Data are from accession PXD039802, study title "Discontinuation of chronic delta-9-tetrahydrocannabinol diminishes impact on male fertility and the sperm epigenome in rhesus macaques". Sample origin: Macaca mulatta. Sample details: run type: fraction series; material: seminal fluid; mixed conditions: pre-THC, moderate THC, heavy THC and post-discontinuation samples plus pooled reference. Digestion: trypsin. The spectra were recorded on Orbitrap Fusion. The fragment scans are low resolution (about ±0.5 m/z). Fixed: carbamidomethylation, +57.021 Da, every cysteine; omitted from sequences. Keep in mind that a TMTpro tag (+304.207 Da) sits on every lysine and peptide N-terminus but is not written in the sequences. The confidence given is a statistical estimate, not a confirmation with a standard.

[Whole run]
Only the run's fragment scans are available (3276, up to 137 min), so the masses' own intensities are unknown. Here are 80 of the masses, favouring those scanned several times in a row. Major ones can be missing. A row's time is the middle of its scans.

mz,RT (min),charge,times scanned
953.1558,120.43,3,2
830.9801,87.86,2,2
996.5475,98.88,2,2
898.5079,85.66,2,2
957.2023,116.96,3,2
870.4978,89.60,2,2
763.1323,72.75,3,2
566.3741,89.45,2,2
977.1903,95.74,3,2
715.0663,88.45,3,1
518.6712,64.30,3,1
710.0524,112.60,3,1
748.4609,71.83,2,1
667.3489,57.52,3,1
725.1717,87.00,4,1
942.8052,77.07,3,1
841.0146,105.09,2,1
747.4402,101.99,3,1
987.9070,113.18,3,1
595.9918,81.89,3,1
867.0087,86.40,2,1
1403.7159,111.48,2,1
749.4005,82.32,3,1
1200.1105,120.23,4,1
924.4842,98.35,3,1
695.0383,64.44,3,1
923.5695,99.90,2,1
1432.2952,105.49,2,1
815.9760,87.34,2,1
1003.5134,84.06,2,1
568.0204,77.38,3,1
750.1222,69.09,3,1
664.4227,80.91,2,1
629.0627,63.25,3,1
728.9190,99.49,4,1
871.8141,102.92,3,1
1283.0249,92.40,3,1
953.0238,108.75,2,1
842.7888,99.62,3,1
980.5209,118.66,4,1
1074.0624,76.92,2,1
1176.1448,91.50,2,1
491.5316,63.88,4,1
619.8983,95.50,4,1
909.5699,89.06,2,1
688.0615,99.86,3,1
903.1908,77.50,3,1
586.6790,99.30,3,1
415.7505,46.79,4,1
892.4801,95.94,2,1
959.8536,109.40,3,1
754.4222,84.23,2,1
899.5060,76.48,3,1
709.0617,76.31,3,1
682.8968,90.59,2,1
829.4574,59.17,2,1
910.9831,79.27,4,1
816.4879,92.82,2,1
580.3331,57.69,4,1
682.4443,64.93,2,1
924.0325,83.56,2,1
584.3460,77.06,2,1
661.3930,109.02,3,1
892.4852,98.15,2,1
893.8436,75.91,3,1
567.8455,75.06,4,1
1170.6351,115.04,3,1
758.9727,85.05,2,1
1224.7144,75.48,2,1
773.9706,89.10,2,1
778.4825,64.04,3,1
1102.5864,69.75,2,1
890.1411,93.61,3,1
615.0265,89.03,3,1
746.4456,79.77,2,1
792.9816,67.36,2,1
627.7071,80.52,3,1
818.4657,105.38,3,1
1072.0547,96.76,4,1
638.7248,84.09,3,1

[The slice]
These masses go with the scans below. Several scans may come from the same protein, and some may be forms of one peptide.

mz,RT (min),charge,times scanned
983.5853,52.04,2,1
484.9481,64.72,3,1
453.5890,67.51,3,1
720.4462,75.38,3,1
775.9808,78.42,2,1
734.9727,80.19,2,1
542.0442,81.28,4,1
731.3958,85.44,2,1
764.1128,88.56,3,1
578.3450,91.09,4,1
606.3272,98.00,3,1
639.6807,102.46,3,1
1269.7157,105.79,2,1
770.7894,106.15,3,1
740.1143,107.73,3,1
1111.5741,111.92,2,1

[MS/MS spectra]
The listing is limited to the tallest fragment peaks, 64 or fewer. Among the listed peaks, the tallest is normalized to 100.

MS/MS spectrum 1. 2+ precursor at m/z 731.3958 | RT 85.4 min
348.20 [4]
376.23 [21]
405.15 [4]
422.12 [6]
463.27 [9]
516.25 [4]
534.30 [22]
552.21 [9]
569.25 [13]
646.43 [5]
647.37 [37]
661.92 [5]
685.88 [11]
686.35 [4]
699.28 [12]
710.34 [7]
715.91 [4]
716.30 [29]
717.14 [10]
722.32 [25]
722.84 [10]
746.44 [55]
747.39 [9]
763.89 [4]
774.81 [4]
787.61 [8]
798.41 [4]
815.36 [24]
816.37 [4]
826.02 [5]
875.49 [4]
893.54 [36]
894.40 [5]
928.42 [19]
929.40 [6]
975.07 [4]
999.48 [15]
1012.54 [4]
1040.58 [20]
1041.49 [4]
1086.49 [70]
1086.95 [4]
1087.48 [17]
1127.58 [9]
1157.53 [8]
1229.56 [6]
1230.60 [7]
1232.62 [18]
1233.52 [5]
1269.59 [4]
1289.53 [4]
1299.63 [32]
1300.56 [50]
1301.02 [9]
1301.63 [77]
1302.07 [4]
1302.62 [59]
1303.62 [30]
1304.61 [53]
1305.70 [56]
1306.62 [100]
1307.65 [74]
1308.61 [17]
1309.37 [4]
Candidates, best first:
- ASALVFFSCR 0.99
Source protein: Alpha-galactosidase (EGK_03105, G7N431)
Fragment matches: y3 = 422.12; y4 = 569.25; y5 = 716.30; y6 = 815.36; y7 = 928.42; y8 = 999.48; y9 = 1086.49; b1 = 376.23; b2 = 463.27; b3 = 534.30; b4 = 647.37; b5 = 746.44; b6 = 893.54; b7 = 1040.58; b8 = 1127.58; y3-NH3 = 405.15; y4-NH3 = 552.21; y5-NH3 = 699.28; y6-NH3 = 798.41; b3-H2O = 516.25; b6-H2O = 875.49; b9-H2O = 1269.59; a1 = 348.20; a7 = 1012.54; prec-H2O²⁺ = 722.32; y5 M+1 = 717.14; b5 M+1 = 747.39; y6 M+1 = 816.37; b6 M+1 = 894.40; y7 M+1 = 929.40; b7 M+1 = 1041.49

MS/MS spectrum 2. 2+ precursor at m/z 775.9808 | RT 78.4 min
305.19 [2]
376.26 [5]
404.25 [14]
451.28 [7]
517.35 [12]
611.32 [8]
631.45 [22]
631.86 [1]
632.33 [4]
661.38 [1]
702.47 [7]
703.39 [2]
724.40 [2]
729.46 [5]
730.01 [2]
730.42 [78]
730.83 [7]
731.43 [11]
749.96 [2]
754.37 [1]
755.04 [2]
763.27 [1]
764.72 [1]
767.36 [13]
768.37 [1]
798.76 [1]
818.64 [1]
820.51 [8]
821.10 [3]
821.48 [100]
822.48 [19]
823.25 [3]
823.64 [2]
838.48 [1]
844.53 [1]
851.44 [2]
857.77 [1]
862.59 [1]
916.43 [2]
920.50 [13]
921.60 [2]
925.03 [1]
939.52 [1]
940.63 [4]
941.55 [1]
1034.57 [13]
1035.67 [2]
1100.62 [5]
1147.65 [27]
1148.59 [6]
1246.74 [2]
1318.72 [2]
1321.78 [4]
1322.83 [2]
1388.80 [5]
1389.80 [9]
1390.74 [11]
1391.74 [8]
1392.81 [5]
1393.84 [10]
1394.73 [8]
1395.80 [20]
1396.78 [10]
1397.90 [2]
Candidates, best first:
- VLNVPLCK 0.99
Source protein: Folate receptor alpha (FOLR1, F7BP60)
Fragment matches: y1 = 451.28; y2 = 611.32; y3 = 724.40; y4 = 821.48; y5 = 920.50; y6 = 1034.57; y7 = 1147.65; b1 = 404.25; b2 = 517.35; b3 = 631.45; b4 = 730.42; b6 = 940.63; b7 = 1100.62; a1 = 376.26; a4 = 702.47; y4 M+1 = 822.48; y5 M+1 = 921.60; b6 M+1 = 941.55; y6 M+1 = 1035.67; y7 M+1 = 1148.59

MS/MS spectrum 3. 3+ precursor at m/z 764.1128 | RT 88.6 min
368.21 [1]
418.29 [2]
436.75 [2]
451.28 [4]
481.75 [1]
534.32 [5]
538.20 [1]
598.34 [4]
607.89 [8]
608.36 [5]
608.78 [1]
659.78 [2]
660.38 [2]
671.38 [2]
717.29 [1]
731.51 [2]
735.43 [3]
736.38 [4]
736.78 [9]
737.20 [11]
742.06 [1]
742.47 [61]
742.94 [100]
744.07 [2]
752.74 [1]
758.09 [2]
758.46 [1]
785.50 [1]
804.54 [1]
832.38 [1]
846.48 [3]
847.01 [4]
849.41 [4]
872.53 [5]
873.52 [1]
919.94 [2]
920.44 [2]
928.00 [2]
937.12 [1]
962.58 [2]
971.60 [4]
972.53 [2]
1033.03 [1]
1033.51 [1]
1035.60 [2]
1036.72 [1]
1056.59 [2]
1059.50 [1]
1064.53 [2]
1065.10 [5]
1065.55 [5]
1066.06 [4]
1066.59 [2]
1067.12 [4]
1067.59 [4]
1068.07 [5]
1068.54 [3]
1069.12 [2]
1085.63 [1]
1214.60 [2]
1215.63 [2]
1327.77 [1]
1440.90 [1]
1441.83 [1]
Candidates, best first: unidentified

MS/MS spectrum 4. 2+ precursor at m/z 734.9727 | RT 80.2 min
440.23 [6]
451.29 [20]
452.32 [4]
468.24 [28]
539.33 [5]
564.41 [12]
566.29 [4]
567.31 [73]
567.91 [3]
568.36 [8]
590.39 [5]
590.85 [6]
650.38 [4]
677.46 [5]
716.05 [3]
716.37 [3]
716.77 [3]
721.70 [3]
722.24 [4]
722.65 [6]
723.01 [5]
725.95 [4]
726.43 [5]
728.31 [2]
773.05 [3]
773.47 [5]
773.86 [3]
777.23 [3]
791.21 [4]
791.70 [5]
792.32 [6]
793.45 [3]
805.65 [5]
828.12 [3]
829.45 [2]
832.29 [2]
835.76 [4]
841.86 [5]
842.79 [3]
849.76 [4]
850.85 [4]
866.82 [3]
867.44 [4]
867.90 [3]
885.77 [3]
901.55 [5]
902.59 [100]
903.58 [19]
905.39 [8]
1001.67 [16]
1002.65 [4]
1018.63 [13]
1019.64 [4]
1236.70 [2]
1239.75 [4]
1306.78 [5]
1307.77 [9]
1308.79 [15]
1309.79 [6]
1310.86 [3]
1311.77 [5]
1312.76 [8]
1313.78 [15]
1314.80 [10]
Candidates, best first:
- YVPQLLK 0.99
Source protein: NAD(P)(+)--arginine ADP-ribosyltransferase (ART3, A0A5F8AMS9)
Fragment matches: y1 = 451.29; y2 = 564.41; y3 = 677.46; y5 = 902.59; y6 = 1001.67; b1 = 468.24; b2 = 567.31; b6 = 1018.63; a1 = 440.23; a2 = 539.33; prec-H2O²⁺ = 725.95; y1 M+1 = 452.32; y5 M+1 = 903.58; y6 M+1 = 1002.65; b6 M+1 = 1019.64

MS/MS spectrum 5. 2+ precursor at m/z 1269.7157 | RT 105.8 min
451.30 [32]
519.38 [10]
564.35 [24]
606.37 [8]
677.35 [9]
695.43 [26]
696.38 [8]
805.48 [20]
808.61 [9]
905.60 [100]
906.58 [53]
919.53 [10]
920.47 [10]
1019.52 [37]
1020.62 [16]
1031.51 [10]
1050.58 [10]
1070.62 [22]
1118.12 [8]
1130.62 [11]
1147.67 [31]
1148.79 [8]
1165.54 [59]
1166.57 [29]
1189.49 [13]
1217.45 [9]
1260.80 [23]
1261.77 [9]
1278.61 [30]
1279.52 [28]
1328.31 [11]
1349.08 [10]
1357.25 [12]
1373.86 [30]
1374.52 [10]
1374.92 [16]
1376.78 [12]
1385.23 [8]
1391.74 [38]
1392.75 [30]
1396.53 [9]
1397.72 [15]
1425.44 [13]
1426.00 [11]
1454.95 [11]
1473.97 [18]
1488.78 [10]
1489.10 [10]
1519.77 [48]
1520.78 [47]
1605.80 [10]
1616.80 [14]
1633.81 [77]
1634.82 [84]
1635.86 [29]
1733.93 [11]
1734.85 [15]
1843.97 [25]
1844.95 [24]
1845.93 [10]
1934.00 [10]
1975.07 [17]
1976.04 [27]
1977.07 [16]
Candidates, best first:
- TISAQNMDILQNPLMIK 0.99
Source protein: Alpha-galactosidase (EGK_03105, G7N431)
Fragment matches: y1 = 451.30; y2 = 564.35; y3 = 695.43; y4 = 808.61; y5 = 905.60; y6 = 1019.52; y7 = 1147.67; y9 = 1373.86; y10 = 1488.78; y12 = 1733.93; b2 = 519.38; b3 = 606.37; b4 = 677.35; b5 = 805.48; b6 = 919.53; b7 = 1050.58; b8 = 1165.54; b9 = 1278.61; b10 = 1391.74; b11 = 1519.77; b12 = 1633.81; b14 = 1843.97; b15 = 1975.07; y7-NH3 = 1130.62; b12-NH3 = 1616.80; a12 = 1605.80; y3 M+1 = 696.38; y5 M+1 = 906.58; y6 M+1 = 1020.62; y7 M+1 = 1148.79; b8 M+1 = 1166.57; b9 M+1 = 1279.52; b10 M+1 = 1392.75; b11 M+1 = 1520.78; b12 M+1 = 1634.82

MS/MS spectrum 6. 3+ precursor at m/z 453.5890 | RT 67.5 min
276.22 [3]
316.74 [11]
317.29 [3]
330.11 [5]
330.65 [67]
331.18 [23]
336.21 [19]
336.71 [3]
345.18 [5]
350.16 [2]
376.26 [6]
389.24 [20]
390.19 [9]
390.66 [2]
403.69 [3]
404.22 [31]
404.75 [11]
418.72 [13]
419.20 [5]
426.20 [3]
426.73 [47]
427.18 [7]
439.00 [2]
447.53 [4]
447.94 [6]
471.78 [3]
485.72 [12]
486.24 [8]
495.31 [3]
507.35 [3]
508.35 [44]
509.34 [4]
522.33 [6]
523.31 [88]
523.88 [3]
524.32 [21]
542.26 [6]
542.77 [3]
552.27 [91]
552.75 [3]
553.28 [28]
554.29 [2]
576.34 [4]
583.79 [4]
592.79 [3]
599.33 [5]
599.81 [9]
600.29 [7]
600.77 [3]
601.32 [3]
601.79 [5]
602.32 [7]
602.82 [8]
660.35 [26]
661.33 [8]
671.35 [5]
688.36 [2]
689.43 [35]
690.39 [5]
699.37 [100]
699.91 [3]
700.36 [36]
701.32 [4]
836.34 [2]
Candidates, best first:
- AFHFYLTR 0.99
Source protein: NAD(P)(+)--arginine ADP-ribosyltransferase (ART3, A0A5F8AMS9)
Fragment matches: y2 = 276.22; y3 = 389.24; y4 = 552.27; y5 = 699.37; y5²⁺ = 350.16; y6 = 836.34; y6²⁺ = 418.72; b1 = 376.26; b2 = 523.31; b3 = 660.35; b3²⁺ = 330.65; b4²⁺ = 404.22; b5²⁺ = 485.72; b6²⁺ = 542.26; b7²⁺ = 592.79; a2 = 495.31; b3 M+1 = 661.33

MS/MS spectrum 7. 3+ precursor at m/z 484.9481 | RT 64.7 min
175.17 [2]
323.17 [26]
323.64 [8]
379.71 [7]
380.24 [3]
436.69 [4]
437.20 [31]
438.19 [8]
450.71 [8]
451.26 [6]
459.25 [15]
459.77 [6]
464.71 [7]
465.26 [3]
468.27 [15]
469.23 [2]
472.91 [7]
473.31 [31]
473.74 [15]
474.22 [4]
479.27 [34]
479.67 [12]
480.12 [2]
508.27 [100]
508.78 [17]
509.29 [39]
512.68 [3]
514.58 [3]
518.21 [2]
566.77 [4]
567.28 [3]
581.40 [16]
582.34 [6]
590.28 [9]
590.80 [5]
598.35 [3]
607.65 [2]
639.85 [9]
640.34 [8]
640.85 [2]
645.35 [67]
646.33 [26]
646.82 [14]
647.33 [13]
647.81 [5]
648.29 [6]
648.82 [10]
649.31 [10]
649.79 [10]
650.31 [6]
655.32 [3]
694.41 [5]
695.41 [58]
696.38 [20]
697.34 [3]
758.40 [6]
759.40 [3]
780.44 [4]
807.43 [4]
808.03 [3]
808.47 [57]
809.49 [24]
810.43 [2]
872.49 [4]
Candidates, best first:
- YIIEELNVR 0.40
Source protein: Isoleucine--tRNA ligase, cytoplasmic (IARS1, A0A5F8A4C1), if the peptide is right
Fragment matches: y1 = 175.17; y6²⁺ = 380.24; y7 = 872.49; y7²⁺ = 437.20; b1 = 468.27; b2 = 581.40; b3 = 694.41; b7²⁺ = 590.28; b8²⁺ = 639.85; prec-H2O³⁺ = 479.27; b1 M+1 = 469.23; b2 M+1 = 582.34

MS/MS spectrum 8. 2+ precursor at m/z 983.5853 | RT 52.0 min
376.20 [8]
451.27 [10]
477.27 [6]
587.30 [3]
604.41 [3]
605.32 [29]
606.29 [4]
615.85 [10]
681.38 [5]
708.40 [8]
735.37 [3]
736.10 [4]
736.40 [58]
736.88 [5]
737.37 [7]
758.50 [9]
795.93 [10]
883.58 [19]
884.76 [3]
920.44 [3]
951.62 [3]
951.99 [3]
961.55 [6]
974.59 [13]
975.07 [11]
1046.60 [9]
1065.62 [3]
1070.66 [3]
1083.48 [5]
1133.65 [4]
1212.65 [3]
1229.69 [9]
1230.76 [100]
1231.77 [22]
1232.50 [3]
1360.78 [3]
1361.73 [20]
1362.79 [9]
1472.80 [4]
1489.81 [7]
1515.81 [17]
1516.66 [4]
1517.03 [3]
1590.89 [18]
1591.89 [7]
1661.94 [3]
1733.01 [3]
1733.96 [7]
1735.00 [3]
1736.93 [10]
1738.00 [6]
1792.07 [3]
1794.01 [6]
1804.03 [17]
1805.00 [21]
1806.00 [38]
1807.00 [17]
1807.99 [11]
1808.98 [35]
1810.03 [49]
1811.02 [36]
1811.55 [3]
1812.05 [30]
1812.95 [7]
Candidates, best first:
- ATQMPSYKK 0.99
Source protein: acid phosphatase (ACP3, F7FVP6)
Fragment matches: y1 = 451.27; y2 = 883.58; y3 = 1046.60; y4 = 1133.65; y5 = 1230.76; y5²⁺ = 615.85; y6 = 1361.73; y6²⁺ = 681.38; y7 = 1489.81; y8 = 1590.89; y8²⁺ = 795.93; b1 = 376.20; b2 = 477.27; b3 = 605.32; b4 = 736.40; b6 = 920.44; b7 = 1083.48; b8 = 1515.81; b8²⁺ = 758.50; y5-H2O = 1212.65; y7-NH3 = 1472.80; b3-H2O = 587.30; b7-H2O = 1065.62; a4 = 708.40; prec-H2O²⁺ = 974.59; b3 M+1 = 606.29; y2 M+1 = 884.76; y5 M+1 = 1231.77; y6 M+1 = 1362.79; b8 M+1 = 1516.66; y8 M+1 = 1591.89

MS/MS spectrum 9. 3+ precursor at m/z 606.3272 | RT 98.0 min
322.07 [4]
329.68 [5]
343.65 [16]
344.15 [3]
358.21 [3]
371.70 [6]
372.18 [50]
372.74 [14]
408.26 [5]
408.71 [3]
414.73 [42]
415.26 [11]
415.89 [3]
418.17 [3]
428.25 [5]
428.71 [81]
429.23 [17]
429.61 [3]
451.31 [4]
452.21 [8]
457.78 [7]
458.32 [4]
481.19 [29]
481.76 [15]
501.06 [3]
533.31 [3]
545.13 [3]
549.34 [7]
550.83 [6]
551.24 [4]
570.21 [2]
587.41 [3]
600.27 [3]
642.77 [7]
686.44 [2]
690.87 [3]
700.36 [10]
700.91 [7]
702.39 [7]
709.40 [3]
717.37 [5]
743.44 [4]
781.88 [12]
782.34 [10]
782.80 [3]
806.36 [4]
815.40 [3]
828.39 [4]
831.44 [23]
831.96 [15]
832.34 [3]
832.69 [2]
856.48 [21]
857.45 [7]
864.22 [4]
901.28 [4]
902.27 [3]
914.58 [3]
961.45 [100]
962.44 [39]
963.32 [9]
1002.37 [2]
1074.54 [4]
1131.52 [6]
Candidates, best first:
- FPHGIPFLADYVH 0.99
Source protein: Alpha-galactosidase (EGK_03105, G7N431)
Fragment matches: y3 = 418.17; y4 = 533.31; y6 = 717.37; y8 = 961.45; y8²⁺ = 481.19; y9 = 1074.54; y10 = 1131.52; b1 = 452.21; b2 = 549.34; b3 = 686.44; b3²⁺ = 343.65; b4 = 743.44; b4²⁺ = 372.18; b5 = 856.48; b5²⁺ = 428.71; b7²⁺ = 550.83; b10²⁺ = 700.36; b11²⁺ = 781.88; b12²⁺ = 831.44; b5 M+1 = 857.45; y8 M+1 = 962.44

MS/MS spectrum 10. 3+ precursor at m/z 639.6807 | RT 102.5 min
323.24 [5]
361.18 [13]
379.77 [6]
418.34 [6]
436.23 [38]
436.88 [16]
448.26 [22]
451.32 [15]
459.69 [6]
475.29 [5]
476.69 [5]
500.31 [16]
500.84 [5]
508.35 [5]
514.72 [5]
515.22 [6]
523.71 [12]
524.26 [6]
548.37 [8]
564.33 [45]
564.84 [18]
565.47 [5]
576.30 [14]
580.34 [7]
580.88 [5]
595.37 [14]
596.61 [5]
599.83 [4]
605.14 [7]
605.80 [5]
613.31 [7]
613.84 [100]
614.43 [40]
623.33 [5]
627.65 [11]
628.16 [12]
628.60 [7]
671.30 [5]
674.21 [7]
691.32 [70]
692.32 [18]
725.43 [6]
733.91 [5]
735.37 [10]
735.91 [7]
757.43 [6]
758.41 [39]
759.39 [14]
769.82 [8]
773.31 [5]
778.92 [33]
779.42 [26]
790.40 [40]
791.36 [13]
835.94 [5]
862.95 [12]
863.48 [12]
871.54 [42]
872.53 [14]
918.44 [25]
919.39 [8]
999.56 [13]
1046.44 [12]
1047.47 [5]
Candidates, best first:
- LGPWIQQVDQSWR 0.99
Source protein: Folate receptor alpha (FOLR1, F7BP60)
Fragment matches: y2 = 361.18; y3 = 448.26; y4 = 576.30; y5 = 691.32; y6 = 790.40; y7 = 918.44; y7²⁺ = 459.69; y8 = 1046.44; y8²⁺ = 523.71; y9²⁺ = 580.34; b1 = 418.34; b2 = 475.29; b4 = 758.41; b5 = 871.54; b5²⁺ = 436.23; b6 = 999.56; b6²⁺ = 500.31; b7²⁺ = 564.33; b8²⁺ = 613.84; b10²⁺ = 735.37; b11²⁺ = 778.92; b12-H2O²⁺ = 862.95; y5 M+1 = 692.32; b4 M+1 = 759.39; y6 M+1 = 791.36; b5 M+1 = 872.53; y7 M+1 = 919.39; y8 M+1 = 1047.47

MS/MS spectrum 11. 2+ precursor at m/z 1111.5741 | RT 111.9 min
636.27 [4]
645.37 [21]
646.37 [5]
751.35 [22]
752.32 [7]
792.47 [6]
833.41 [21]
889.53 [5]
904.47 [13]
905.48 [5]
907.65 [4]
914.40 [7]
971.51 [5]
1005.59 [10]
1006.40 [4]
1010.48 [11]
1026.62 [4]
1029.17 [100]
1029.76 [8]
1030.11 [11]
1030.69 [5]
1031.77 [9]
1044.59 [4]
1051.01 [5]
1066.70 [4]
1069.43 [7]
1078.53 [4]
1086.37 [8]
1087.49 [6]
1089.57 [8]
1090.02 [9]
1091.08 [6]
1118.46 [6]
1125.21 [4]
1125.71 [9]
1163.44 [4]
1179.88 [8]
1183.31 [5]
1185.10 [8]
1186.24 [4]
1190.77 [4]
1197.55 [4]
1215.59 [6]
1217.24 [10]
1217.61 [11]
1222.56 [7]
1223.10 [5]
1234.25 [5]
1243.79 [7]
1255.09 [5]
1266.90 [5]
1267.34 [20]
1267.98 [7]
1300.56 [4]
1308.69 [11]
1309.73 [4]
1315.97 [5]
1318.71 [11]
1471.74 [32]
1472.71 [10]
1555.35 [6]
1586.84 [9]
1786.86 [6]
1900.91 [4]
Candidates, best first:
- MSLDYGFVTPLTSMSIR 0.99
Source protein: Inter-alpha-trypsin inhibitor heavy chain H1 (ITIH1, F7GAT9)
Fragment matches: y8 = 904.47; y9 = 1005.59; y12 = 1308.69; y13 = 1471.74; y14 = 1586.84; y16 = 1786.86; b3 = 636.27; b4 = 751.35; b5 = 914.40; b6 = 971.51; b7 = 1118.46; b8 = 1217.61; b9 = 1318.71; b9-H2O = 1300.56; b4 M+1 = 752.32; y8 M+1 = 905.48; y9 M+1 = 1006.40; y12 M+1 = 1309.73; y13 M+1 = 1472.71

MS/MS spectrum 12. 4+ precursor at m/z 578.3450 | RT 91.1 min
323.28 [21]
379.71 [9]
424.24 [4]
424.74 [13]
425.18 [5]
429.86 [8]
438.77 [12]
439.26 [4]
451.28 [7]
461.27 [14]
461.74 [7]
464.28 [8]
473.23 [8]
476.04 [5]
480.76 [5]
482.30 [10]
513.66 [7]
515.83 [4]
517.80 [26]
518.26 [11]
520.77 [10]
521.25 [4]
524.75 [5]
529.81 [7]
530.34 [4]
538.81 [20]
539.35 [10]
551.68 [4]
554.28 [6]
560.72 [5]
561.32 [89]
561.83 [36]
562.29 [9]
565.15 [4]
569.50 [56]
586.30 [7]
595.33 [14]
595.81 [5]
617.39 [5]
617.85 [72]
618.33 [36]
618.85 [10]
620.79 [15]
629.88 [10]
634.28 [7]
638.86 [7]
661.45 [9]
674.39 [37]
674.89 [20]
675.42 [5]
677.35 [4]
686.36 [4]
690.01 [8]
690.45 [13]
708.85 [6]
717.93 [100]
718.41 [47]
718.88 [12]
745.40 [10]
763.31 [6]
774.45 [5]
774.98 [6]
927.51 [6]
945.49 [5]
Candidates, best first:
- ELSELSLLSLYGIHK 0.99
Source protein: acid phosphatase (ACP3, F7FVP6)
Fragment matches: y1 = 451.28; y4²⁺ = 379.71; y5²⁺ = 461.27; y6²⁺ = 517.80; y7²⁺ = 561.32; y8²⁺ = 617.85; y9²⁺ = 674.39; y10²⁺ = 717.93; y11²⁺ = 774.45; b3 = 634.28; b4 = 763.31; b7²⁺ = 538.81; b8²⁺ = 595.33; b4-H2O = 745.40; b6-H2O = 945.49; b9-H2O²⁺ = 629.88

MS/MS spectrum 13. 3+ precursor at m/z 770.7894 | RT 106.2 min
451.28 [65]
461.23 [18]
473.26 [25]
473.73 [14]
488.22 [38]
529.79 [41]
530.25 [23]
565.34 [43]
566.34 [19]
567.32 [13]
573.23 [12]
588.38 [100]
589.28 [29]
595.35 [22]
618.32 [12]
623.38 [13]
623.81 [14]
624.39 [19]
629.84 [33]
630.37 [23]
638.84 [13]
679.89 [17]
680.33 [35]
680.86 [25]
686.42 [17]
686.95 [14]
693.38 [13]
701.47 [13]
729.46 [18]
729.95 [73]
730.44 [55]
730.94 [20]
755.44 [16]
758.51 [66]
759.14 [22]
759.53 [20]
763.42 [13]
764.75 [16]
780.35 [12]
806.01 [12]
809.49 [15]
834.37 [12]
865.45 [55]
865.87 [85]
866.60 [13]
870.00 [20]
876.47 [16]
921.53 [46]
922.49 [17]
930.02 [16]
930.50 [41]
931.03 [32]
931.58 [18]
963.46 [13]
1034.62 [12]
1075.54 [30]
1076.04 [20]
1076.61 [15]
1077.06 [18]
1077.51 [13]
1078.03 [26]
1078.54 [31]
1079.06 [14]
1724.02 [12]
Same neutral mass as scan 12, in a different charge state, but 15 min later. The peaks in common include scan 12's b4, b8²⁺, y1, y5²⁺ and y8²⁺.
Candidates, best first:
- ELSELSLLSLYGIHK 0.99
Source protein: acid phosphatase (ACP3, F7FVP6)
Fragment matches: y1 = 451.28; y2 = 588.38; y3 = 701.47; y4 = 758.51; y5 = 921.53; y5²⁺ = 461.23; y6 = 1034.62; y8²⁺ = 618.32; b4 = 763.42; b5 = 876.47; b6 = 963.46; b8²⁺ = 595.35; b9²⁺ = 638.84; b14²⁺ = 930.50; b7-H2O²⁺ = 529.79; b9-H2O²⁺ = 629.84; b10-H2O²⁺ = 686.42; y2 M+1 = 589.28; y5 M+1 = 922.49

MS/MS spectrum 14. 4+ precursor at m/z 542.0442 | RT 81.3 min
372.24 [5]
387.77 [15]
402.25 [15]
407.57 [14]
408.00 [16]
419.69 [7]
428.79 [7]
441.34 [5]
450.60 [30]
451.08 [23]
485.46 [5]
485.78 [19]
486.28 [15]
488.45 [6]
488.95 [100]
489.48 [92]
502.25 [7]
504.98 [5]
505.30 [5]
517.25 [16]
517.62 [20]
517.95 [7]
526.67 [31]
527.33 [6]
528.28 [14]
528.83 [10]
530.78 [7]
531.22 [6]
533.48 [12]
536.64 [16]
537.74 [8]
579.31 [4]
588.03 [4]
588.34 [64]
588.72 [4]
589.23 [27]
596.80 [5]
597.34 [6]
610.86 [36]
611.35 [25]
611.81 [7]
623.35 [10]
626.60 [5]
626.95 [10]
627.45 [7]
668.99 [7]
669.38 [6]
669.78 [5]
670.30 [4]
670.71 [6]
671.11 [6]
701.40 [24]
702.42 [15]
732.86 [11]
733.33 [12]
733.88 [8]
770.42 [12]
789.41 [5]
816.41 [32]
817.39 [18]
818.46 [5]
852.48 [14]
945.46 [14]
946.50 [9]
Candidates, best first:
- RFNTFIHEDIWNIR 0.99
Source protein: Ribonuclease 4 (RAB1, W0UVA6)
Fragment matches: y3 = 402.25; y4 = 588.34; y5 = 701.40; y6 = 816.41; y7 = 945.46; b5²⁺ = 485.78; b7²⁺ = 610.86; b8³⁺ = 450.60; b9²⁺ = 733.33; b9³⁺ = 488.95; b10²⁺ = 789.41; b10³⁺ = 526.67; b12³⁺ = 626.95; y12-H2O²⁺ = 770.42; y6 M+1 = 817.39; y7 M+1 = 946.50

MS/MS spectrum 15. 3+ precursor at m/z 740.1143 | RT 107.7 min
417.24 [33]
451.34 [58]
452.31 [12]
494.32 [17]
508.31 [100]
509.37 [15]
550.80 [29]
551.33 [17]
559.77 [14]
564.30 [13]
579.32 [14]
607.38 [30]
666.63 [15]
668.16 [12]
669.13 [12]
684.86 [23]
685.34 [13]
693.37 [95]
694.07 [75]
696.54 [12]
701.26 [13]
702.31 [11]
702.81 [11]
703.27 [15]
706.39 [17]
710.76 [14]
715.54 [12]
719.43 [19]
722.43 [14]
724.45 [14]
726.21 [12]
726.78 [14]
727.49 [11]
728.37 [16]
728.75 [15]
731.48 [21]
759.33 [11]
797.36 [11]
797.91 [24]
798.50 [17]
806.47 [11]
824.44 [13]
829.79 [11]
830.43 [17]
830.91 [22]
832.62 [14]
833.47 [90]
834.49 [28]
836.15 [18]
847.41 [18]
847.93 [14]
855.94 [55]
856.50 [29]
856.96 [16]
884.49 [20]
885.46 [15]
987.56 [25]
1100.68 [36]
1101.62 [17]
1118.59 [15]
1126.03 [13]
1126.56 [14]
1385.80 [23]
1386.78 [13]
Candidates, best first:
- ITLELLIGNNPEVGK 0.90
Source protein: Protein-glutamine gamma-glutamyltransferase K (EGK_18062, G7MXC1)
Fragment matches: y1 = 451.34; y2 = 508.31; y3 = 607.38; y5 = 833.47; y5²⁺ = 417.24; y8 = 1118.59; y8²⁺ = 559.77; b6 = 987.56; b7 = 1100.68; b8²⁺ = 579.32; b10 = 1385.80; b10²⁺ = 693.37; b12²⁺ = 806.47; b13²⁺ = 855.94; b14²⁺ = 884.49; y4-NH3 = 719.43; b7²⁺ or y8-H2O²⁺ = 550.80; y1 M+1 = 452.31; y2 M+1 = 509.37; y5 M+1 = 834.49; b7 M+1 = 1101.62; b10 M+1 = 1386.78

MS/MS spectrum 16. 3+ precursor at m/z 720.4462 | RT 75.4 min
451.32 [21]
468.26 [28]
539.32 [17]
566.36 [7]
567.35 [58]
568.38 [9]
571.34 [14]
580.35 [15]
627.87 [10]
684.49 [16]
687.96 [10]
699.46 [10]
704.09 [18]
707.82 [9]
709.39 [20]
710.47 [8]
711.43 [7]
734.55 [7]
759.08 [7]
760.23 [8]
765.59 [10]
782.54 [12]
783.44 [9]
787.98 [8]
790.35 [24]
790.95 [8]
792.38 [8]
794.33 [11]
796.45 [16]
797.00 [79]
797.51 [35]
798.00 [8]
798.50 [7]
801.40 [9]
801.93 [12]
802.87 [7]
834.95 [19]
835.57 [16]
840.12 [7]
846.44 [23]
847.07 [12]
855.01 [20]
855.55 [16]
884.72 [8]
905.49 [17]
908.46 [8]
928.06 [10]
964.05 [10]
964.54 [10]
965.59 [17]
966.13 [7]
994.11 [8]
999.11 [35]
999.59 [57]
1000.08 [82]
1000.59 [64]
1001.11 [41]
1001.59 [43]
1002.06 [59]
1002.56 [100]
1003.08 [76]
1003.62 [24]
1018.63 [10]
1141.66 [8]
Relative to scan 4, the neutral mass is about 690.39 Da heavier. Shared peaks include that scan's b1, b2, b6 and y1.
Candidates, best first:
- YVPQLLKEEK 0.99
Source protein: NAD(P)(+)--arginine ADP-ribosyltransferase (ART3, A0A5F8AMS9)
Fragment matches: y1 = 451.32; y2 = 580.35; y3 = 709.39; y4 = 1141.66; y4²⁺ = 571.34; y5²⁺ = 627.87; y6²⁺ = 684.49; y8²⁺ = 797.00; b1 = 468.26; b2 = 567.35; b4 = 792.38; b5 = 905.49; b6 = 1018.63; b8²⁺ = 790.95; b9²⁺ = 855.01; y8-H2O²⁺ = 787.98; b6-H2O = 1000.59; a2 = 539.32; b2 M+1 = 568.38; y3 M+1 = 710.47

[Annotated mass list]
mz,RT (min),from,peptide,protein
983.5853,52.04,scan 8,ATQMPSYKK,ACP3
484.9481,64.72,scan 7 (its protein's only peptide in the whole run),YIIEELNVR (only a guess),"IARS1, if the peptide is right (rests on one peptide)"
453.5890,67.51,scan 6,AFHFYLTR,ART3
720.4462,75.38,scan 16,YVPQLLKEEK,ART3
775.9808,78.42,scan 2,VLNVPLCK,FOLR1
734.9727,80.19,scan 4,YVPQLLK,ART3
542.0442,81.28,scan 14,RFNTFIHEDIWNIR,RAB1
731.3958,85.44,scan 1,ASALVFFSCR,Alpha-galactosidase (G7N431)
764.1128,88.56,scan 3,not assigned,-
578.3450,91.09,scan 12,ELSELSLLSLYGIHK,ACP3
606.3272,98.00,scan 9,FPHGIPFLADYVH,Alpha-galactosidase (G7N431)
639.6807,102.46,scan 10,LGPWIQQVDQSWR,FOLR1
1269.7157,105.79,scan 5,TISAQNMDILQNPLMIK,Alpha-galactosidase (G7N431)
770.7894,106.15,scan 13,ELSELSLLSLYGIHK,ACP3
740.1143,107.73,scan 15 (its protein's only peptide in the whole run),ITLELLIGNNPEVGK,Protein-glutamine gamma-glutamyltransferase K (G7MXC1) (rests on one peptide)
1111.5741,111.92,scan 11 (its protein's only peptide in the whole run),MSLDYGFVTPLTSMSIR,ITIH1 (rests on one peptide)

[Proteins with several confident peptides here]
- Scans 1, 5 and 9: 3 peptides of Alpha-galactosidase (EGK_03105, G7N431). These scans cover residues 98-110, 297-313 and 344-353 of its 420 residues.
- Scans 2 and 10: 2 peptides of Folate receptor alpha (FOLR1, F7BP60). These scans cover residues 113-125 and 129-136 of its 257 residues.
- Scans 4, 6 and 16: 3 peptides of NAD(P)(+)--arginine ADP-ribosyltransferase (ART3, A0A5F8AMS9). These scans cover residues 51-60 and 137-144 of its 391 residues.
- Scans 8, 12 and 13: 2 peptides of acid phosphatase (ACP3, F7FVP6). These scans cover residues 237-251 and 274-282 of its 418 residues.